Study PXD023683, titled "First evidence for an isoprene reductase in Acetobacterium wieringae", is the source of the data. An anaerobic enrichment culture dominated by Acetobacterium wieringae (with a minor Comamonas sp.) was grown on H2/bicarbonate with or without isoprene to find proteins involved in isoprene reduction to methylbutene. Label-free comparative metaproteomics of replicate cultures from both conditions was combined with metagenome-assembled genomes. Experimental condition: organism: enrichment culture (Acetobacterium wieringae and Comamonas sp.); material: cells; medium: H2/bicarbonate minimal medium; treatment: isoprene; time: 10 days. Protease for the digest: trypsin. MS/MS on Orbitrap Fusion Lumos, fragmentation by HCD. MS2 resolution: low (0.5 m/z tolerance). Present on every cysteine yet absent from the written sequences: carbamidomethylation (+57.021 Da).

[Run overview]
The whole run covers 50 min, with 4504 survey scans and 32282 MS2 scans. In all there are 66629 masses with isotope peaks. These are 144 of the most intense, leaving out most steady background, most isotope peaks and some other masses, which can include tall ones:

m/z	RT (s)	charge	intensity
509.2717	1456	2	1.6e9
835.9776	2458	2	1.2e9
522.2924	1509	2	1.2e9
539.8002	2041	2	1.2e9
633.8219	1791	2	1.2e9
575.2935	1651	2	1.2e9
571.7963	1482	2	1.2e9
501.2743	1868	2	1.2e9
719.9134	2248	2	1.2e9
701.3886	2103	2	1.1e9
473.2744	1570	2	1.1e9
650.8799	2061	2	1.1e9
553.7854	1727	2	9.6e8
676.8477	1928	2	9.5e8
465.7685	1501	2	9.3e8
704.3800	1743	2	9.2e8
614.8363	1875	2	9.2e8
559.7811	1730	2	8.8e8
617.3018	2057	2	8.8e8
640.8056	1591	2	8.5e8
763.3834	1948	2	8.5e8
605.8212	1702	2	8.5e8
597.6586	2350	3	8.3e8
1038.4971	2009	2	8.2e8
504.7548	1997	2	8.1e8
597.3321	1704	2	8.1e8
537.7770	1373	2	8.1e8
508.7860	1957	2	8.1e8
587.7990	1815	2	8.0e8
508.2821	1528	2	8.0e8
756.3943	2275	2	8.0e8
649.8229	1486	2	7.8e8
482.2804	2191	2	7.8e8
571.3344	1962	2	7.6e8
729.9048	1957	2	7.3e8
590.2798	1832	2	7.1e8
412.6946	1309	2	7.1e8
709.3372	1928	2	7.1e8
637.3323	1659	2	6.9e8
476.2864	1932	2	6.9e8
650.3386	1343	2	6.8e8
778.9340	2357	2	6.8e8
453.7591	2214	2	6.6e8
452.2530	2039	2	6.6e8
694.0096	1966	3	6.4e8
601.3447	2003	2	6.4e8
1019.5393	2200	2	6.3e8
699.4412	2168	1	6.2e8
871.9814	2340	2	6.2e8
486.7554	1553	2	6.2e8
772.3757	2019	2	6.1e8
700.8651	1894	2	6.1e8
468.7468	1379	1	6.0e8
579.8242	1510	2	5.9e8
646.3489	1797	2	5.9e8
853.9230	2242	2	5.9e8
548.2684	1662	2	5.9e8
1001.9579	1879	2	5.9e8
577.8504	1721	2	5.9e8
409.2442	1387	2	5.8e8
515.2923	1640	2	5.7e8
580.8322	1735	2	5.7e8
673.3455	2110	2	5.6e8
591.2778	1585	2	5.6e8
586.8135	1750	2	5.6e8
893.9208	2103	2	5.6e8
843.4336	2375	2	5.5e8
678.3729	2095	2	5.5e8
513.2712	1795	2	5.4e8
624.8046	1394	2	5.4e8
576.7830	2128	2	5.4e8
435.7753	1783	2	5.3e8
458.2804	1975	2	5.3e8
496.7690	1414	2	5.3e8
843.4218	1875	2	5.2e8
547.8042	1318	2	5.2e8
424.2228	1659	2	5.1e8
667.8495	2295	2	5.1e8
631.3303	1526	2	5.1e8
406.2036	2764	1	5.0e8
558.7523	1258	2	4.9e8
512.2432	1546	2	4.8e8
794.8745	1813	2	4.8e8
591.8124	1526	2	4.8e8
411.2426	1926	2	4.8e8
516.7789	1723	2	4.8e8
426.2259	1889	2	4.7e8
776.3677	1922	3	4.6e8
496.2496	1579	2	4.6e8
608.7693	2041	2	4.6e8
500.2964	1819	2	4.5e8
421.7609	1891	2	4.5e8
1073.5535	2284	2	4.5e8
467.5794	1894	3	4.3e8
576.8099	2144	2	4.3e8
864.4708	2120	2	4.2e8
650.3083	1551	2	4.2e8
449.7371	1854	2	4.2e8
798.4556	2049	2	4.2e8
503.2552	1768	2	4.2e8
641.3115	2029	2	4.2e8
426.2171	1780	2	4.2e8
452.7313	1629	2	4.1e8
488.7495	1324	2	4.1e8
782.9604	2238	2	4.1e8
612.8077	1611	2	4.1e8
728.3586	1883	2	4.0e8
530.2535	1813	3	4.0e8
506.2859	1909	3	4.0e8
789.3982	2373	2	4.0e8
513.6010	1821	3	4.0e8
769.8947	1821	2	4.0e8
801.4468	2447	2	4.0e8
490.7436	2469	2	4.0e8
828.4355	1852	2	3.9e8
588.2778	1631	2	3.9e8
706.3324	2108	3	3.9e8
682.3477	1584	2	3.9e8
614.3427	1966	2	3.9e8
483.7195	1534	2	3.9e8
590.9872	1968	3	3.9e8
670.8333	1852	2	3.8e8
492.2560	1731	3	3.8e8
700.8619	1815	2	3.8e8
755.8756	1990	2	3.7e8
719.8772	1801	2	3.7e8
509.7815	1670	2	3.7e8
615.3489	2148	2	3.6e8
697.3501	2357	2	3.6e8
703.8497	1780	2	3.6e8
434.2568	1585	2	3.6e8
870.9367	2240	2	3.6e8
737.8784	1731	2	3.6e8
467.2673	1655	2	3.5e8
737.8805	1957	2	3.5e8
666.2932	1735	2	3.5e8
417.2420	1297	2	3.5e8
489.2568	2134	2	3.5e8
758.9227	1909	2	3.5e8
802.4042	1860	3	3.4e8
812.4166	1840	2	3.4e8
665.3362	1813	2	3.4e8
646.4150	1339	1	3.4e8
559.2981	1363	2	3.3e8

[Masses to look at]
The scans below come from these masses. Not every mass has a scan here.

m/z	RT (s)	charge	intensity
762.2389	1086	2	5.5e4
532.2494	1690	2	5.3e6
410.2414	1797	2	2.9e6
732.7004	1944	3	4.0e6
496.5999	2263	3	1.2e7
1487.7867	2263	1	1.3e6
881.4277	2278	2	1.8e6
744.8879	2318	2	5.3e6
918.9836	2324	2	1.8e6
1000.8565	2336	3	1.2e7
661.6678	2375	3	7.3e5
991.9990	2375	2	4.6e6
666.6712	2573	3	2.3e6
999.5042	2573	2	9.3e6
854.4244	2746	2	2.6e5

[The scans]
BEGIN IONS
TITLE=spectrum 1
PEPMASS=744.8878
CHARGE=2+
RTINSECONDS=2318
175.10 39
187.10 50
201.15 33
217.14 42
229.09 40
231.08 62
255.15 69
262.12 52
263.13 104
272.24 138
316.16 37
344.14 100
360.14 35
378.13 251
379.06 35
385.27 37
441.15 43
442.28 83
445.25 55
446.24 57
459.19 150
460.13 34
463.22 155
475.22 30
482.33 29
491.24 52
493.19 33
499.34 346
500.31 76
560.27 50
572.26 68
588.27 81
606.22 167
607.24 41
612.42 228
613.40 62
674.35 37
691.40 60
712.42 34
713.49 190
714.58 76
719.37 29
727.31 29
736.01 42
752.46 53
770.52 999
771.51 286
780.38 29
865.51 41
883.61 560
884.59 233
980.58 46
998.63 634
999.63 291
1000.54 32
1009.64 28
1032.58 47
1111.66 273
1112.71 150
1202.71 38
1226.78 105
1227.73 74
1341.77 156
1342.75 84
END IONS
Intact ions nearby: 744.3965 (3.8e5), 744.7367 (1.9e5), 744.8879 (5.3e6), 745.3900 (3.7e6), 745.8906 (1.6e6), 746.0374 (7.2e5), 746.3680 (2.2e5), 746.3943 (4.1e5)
Putative peptide: FN[Deamidated]DLDLGTIGGLPR
ID confidence: confident
Explained peaks: y1 175.10, y2-NH3 255.15, b2 263.13, y2 272.24, b3-H2O 360.14, b3 378.13, b3 iso1 379.06, y3 385.27, y4 442.28, a4 463.22, y5-NH3 482.33, b4 491.24, y5 499.34, y5 iso1 500.31, b5-H2O 588.27, b5 606.22, b5 iso1 607.24, y6 612.42, y6 iso1 613.40, a6 691.40, y7 713.49, y7 iso1 714.58, b6 719.37, prec-H2O++ 736.01, y8-H2O 752.46, y8 770.52, y8 iso1 771.51, y9-H2O 865.51, y9 883.61, y9 iso1 884.59, y10-H2O 980.58, y10 998.63, y10 iso1 999.63, y11 1111.66, y11 iso1 1112.71, y12 1226.78, y12 iso1 1227.73, y13 1341.77, y13 iso1 1342.75

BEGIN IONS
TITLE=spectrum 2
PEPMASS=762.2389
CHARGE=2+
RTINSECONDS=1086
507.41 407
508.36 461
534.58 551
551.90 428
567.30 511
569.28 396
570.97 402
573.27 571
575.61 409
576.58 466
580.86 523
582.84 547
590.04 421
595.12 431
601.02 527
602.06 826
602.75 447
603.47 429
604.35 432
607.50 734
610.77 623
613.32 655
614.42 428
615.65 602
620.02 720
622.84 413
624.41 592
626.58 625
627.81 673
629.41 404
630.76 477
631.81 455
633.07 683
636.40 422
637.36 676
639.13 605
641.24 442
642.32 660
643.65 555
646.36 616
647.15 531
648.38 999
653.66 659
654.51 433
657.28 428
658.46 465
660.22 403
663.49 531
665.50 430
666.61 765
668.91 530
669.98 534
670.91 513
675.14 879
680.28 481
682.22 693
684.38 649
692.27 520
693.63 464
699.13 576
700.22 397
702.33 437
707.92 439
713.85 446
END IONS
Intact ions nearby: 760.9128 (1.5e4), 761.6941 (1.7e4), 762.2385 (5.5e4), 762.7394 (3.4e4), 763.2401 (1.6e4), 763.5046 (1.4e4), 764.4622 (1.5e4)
Putative peptide: no reliable match

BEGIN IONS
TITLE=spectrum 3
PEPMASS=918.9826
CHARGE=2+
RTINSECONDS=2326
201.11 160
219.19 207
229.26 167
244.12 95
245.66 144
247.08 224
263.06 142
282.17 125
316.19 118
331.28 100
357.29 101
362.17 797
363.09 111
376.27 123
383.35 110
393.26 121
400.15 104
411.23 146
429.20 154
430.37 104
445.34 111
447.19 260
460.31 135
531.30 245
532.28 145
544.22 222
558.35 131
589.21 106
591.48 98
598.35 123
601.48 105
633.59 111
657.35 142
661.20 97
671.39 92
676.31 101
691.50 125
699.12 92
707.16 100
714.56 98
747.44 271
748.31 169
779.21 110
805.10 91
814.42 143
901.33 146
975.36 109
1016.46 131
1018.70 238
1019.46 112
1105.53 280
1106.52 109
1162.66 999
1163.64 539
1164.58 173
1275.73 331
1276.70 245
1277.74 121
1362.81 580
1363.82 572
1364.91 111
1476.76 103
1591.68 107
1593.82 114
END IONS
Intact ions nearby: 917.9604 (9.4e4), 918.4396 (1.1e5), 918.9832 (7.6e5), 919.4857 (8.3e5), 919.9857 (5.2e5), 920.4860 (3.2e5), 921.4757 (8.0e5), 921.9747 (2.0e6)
Putative peptide: VFDISIGSTGLSEAEALK
ID confidence: confident
Explained peaks: a2 219.19, b2-H2O 229.26, b2 247.08, y3 331.28, b3 362.17, b3 iso1 363.09, a4 447.19, y4 460.31, y5 531.30, b5-H2O 544.22, b6-H2O 657.35, b7-H2O 714.56, y7 747.44, y7 iso1 748.31, y10 1018.70, y11 1105.53, y11 iso1 1106.52, y12 1162.66, y12 iso1 1163.64, y13 1275.73, y13 iso1 1276.70, y14 1362.81, y14 iso1 1363.82

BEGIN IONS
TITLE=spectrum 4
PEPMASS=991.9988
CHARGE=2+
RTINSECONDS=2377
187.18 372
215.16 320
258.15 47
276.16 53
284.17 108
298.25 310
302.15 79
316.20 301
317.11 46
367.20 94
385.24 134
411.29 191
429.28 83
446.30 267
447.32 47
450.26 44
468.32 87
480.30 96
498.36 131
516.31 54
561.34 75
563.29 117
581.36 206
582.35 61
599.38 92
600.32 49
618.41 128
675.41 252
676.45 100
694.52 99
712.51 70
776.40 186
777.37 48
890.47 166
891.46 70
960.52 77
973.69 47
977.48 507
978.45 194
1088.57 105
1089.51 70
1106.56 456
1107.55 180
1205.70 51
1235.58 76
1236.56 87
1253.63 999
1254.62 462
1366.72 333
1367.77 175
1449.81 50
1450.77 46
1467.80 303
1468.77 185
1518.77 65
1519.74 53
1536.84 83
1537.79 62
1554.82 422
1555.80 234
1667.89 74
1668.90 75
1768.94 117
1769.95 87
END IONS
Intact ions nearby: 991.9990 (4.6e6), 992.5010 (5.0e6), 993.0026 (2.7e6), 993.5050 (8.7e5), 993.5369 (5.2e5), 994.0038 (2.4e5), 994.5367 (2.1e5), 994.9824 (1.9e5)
Putative peptide: TITLSTLFESNTGGDGLEK
ID confidence: confident
Explained peaks: a2 187.18, b2 215.16, y2-H2O 258.15, y2 276.16, b3-H2O 298.25, b3 316.20, b4-H2O 411.29, b4 or y4-NH3 429.28, y4 446.30, y4 iso1 447.32, y10-H2O++ 480.30, b5-H2O 498.36, b5 516.31, y5 561.34, b6-H2O 599.38, y6 618.41, y7 675.41, y7 iso1 676.45, b7-H2O 712.51, y8 776.40, y8 iso1 777.37, y9 890.47, y9 iso1 891.46, y10-NH3 960.52, y10 977.48, y10 iso1 978.45, y11-H2O 1088.57, y11 1106.56, y11 iso1 1107.55, y12-H2O 1235.58, y12-NH3 1236.56, y12 1253.63, y12 iso1 1254.62, y13 1366.72, y13 iso1 1367.77, y14-H2O 1449.81, y14 1467.80, y14 iso1 1468.77, y15-H2O 1536.84, y15 1554.82, y15 iso1 1555.80, y16 1667.89, y16 iso1 1668.90, y17 1768.94, y17 iso1 1769.95

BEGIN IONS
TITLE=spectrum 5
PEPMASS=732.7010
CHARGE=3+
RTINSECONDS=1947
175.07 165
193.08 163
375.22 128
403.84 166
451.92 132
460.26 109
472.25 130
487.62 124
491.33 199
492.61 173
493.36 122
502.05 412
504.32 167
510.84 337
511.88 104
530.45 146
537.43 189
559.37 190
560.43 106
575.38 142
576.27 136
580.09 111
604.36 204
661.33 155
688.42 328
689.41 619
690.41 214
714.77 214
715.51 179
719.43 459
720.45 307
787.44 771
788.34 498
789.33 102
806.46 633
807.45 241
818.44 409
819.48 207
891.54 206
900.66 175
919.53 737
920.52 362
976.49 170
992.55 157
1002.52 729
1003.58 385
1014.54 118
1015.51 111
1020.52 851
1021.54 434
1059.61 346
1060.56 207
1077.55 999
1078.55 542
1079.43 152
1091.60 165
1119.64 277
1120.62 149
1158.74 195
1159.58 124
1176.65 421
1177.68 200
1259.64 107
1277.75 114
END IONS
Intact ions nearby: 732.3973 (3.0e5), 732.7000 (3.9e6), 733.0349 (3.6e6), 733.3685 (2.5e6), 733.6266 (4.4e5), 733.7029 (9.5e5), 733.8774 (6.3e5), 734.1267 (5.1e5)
Putative peptide: RGYNIDSLTVGTTENAELSR
ID confidence: confident
Explained peaks: y1 175.07, y3 375.22, b7++ 403.84, b8++ or y8++ 460.26, b4 491.33, y4 504.32, b9++ or y9++ 510.84, y10-H2O++ 530.45, y5 575.38, b11-H2O++ or y11-H2O++ 580.09, b5 604.36, y6 689.41, y6 iso1 690.41, b6 719.43, b7 806.46, b7 iso1 807.45, y7 818.44, y7 iso1 819.48, a8 891.54, y8 or b8 919.53, y9 or b9 1020.52, y10 1077.55, y10 iso1 1078.55, b10 1119.64, b10 iso1 1120.62, y11 or b11 1176.65, y12-H2O or b12-H2O 1259.64, y12 or b12 1277.75

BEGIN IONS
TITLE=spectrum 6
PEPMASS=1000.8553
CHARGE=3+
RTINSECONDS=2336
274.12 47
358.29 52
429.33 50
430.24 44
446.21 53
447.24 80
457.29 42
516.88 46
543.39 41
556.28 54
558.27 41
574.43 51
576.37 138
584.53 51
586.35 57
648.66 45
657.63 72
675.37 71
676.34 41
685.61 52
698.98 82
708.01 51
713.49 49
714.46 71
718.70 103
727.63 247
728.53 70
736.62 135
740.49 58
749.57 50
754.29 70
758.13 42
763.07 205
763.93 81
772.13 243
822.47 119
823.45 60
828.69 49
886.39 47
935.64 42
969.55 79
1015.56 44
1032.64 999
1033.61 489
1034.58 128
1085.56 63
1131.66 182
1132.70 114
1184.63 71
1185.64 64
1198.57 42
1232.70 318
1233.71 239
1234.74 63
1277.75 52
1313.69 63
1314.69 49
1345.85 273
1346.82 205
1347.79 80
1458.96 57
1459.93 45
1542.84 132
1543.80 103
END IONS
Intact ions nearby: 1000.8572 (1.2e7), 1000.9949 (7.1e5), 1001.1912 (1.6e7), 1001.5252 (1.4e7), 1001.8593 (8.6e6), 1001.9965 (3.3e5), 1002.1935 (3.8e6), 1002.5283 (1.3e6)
Putative peptide: GDTATGANKPATVETGAIITVPLFVEQGDK
ID confidence: confident
Explained peaks: b3 274.12, y4-H2O 429.33, b5 446.21, y4 447.24, b10++ 457.29, y9++ 516.88, b12++ 543.39, b7-H2O 556.28, y5-H2O 558.27, b7 574.43, y5 576.37, y6 675.37, y6 iso1 676.34, b15-H2O++ 698.98, b15++ 708.01, b16-H2O++ 727.63, b16++ 736.62, b17-H2O++ 763.07, b17++ or y22+++ 772.13, y7 822.47, y7 iso1 823.45, b18++ 828.69, y9-NH3 1015.56, y9 1032.64, b12 1085.56, y10 1131.66, y10 iso1 1132.70, b13 1184.63, b13 iso1 1185.64, y11 1232.70, y11 iso1 1233.71, b26++ 1277.75, b14 1313.69, b14 iso1 1314.69, y12 1345.85, y12 iso1 1346.82, y13 1458.96, y13 iso1 1459.93, b17 1542.84, b17 iso1 1543.80

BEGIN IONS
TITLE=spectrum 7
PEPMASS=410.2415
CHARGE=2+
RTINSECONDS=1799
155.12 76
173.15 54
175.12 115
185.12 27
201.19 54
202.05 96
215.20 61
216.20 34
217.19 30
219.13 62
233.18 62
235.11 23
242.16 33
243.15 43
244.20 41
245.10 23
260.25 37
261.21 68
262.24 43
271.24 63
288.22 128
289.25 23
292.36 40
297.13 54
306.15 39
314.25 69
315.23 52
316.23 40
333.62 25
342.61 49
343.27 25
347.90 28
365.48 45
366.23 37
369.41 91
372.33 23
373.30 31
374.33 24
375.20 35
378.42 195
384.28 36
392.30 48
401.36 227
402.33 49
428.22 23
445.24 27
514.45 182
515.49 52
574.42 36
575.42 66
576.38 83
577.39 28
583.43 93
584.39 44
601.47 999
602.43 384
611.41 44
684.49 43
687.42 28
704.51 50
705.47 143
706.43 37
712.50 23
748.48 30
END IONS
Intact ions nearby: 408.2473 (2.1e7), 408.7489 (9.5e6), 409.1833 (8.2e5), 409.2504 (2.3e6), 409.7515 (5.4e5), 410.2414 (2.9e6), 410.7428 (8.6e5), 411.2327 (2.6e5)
Putative peptide: AM[Oxidation]SLILR
ID confidence: confident
Explained peaks: y1 175.12, b2-H2O 201.19, b2 219.13, y2-NH3 271.24, y2 288.22, b3 306.15, y3-NH3 384.28, y3 401.36, y3 iso1 402.33, y4 514.45, y4 iso1 515.49, y5-H2O 583.43, y5 601.47, y5 iso1 602.43, y6 748.48

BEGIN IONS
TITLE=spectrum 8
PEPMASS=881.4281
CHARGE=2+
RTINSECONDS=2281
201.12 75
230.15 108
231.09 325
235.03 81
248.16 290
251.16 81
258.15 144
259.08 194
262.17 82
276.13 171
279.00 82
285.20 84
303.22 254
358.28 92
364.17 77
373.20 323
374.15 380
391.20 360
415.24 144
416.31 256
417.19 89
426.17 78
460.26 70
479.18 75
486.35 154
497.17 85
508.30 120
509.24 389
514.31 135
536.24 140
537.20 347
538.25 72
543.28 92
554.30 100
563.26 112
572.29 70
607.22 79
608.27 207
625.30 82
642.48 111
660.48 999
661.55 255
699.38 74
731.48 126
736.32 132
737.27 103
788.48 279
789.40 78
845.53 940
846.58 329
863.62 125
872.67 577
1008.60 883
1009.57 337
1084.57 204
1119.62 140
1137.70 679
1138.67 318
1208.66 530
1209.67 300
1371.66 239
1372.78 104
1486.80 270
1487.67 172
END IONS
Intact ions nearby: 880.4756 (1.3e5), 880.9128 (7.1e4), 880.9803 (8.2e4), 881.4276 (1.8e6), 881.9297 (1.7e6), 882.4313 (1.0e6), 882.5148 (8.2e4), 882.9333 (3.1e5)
Putative peptide: QFDYAEYGGAPFLGVK
ID confidence: confident
Explained peaks: a2 248.16, b2-H2O 258.15, b2-NH3 259.08, b2 276.13, y3-H2O 285.20, y3 303.22, b3-H2O 373.20, b3-NH3 374.15, b3 391.20, y4 416.31, y4 iso1 417.19, b4-H2O 536.24, b4-NH3 537.20, b4-NH3 iso1 538.25, b4 554.30, y5 563.26, b5-H2O 607.22, b5-NH3 608.27, b5 625.30, y6-H2O 642.48, y6 660.48, y6 iso1 661.55, y7 731.48, b6-H2O 736.32, y8 788.48, y8 iso1 789.40, y9 845.53, y9 iso1 846.58, prec-H2O++ 872.67, y10 1008.60, y10 iso1 1009.57, b10-H2O 1084.57, y11-H2O 1119.62, y11 1137.70, y11 iso1 1138.67, y12 1208.66, y12 iso1 1209.67, y13 1371.66, y13 iso1 1372.78, y14 1486.80, y14 iso1 1487.67

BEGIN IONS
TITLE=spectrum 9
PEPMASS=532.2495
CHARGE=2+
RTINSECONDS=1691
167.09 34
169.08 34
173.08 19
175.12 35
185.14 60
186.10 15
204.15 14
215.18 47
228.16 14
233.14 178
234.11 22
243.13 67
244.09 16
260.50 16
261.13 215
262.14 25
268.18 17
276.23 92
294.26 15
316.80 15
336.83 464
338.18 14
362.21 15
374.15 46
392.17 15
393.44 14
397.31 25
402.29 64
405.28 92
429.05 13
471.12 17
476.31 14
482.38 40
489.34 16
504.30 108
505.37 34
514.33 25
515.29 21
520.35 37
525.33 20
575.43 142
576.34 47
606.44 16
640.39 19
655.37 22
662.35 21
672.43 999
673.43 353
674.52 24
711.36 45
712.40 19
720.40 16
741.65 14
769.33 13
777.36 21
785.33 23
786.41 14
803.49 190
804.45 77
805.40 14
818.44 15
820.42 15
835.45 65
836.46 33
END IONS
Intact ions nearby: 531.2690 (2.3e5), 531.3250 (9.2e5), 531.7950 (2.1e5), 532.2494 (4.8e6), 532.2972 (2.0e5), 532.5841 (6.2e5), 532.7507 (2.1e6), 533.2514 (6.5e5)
Putative peptide: EMMPAVETR
ID confidence: confident
Explained peaks: y1 175.12, a2 233.14, b2-H2O 243.13, b2 261.13, y2 276.23, y6++ 336.83, b3-H2O 374.15, y7++ 402.29, y3 405.28, y4 504.30, y4 iso1 505.37, y5 575.43, y5 iso1 576.34, y6-NH3 655.37, y6 672.43, y6 iso1 673.43, y7 803.49, y7 iso1 804.45

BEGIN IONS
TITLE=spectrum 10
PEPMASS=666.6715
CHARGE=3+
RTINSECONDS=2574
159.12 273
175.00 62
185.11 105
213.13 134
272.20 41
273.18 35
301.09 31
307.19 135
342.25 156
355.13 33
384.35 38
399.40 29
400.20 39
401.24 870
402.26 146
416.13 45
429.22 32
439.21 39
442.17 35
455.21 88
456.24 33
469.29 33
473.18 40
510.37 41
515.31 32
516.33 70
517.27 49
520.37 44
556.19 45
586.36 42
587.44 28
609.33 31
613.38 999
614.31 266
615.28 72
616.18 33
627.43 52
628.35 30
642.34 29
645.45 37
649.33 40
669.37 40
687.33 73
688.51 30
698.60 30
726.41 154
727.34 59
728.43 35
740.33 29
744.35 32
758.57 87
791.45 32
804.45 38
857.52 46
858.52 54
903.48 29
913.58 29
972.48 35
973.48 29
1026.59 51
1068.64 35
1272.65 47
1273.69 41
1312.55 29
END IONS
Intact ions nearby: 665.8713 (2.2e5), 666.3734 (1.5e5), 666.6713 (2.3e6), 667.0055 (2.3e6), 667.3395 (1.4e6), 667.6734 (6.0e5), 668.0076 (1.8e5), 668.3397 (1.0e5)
Putative peptide: IVELMTAVDNWIPDPER
ID confidence: confident
Explained peaks: imm W 159.12, y1 175.00, a2 185.11, b2 213.13, y5++ 307.19, b3 342.25, y3 401.24, y3 iso1 402.26, b4 455.21, b4 iso1 456.24, y4 516.33, b5 586.36, y5 613.38, y5 iso1 614.31, b6-H2O 669.37, b6 687.33, b6 iso1 688.51, y6 726.41, y6 iso1 727.34, b7 758.57, b8 857.52, b9 972.48, y8 1026.59, b11 1272.65, b11 iso1 1273.69

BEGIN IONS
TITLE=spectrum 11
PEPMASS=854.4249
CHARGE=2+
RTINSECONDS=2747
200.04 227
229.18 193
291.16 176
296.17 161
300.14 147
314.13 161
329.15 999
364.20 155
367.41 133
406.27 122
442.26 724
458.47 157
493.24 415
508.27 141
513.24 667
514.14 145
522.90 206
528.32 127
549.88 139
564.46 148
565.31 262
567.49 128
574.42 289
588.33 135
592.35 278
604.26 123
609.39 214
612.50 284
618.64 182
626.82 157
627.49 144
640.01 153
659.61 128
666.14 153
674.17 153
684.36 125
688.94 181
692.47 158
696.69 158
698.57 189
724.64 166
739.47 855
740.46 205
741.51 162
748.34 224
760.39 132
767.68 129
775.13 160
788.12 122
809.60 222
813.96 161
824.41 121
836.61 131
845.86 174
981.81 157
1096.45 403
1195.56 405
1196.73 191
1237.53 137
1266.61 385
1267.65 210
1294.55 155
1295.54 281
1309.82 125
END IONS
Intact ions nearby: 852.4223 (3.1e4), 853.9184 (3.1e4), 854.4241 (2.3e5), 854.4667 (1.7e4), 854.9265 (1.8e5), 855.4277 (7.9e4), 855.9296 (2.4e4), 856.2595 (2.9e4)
Putative peptide: [Carbamyl]-GVELAVDEIFVSDGSK
ID confidence: fairly confident
Explained peaks: b2 200.04, y3 291.16, b3 329.15, y4 406.27, b4 442.26, y5 493.24, b5 513.24, b5 iso1 514.14, y6 592.35, y7 739.47, y7 iso1 740.46, y10 1096.45, y11 1195.56, y11 iso1 1196.73, y12 1266.61, y12 iso1 1267.65

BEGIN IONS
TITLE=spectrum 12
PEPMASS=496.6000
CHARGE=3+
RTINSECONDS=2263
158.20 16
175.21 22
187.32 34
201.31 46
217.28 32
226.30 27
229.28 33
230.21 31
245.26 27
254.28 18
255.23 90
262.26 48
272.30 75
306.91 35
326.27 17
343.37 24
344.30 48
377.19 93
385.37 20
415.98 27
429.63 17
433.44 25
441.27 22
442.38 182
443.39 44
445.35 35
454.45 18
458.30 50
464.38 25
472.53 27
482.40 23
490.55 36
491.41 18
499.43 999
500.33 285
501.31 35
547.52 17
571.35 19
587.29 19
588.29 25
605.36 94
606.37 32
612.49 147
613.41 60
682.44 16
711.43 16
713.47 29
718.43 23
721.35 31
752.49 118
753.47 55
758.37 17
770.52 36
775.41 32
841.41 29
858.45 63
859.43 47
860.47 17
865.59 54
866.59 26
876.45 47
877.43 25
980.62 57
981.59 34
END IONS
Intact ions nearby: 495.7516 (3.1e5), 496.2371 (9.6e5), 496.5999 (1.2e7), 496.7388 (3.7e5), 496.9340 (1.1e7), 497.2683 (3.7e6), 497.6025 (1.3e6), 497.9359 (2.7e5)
Relative to scan 1, this peptide measures about 0.98 Da lighter. Recurring here: that scan's y1, y2, y3, y4, y5, y6, y7 and y8.
Putative peptide: FNDLDLGTIGGLPR
ID confidence: confident
Explained peaks: y1 175.21, y2-NH3 255.23, b2 262.26, y2 272.30, b3 377.19, y3 385.37, y4 442.38, y4 iso1 443.39, y5-NH3 482.40, y5 499.43, y5 iso1 500.33, b5-NH3 588.29, b5 605.36, b5 iso1 606.37, y6 612.49, y6 iso1 613.41, y7 713.47, b6 718.43, y8-H2O 752.49, y8-H2O iso1 753.47, y8 770.52, b7 775.41, b8-H2O 858.45, y9-H2O 865.59, b8 876.45, b8 iso1 877.43, y10-H2O 980.62

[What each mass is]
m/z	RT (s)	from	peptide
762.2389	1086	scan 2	no label
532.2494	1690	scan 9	EMMPAVETR
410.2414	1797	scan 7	AM[Oxidation]SLILR
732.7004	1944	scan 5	RGYNIDSLTVGTTENAELSR
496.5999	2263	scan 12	FNDLDLGTIGGLPR
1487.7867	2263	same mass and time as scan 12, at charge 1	FNDLDLGTIGGLPR
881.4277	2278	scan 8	QFDYAEYGGAPFLGVK
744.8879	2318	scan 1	FN[Deamidated]DLDLGTIGGLPR
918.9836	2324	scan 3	VFDISIGSTGLSEAEALK
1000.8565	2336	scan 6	GDTATGANKPATVETGAIITVPLFVEQGDK
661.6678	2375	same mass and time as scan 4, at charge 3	TITLSTLFESNTGGDGLEK
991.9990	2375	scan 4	TITLSTLFESNTGGDGLEK
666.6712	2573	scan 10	IVELMTAVDNWIPDPER
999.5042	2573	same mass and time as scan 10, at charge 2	IVELMTAVDNWIPDPER
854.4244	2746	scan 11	[Carbamyl]-GVELAVDEIFVSDGSK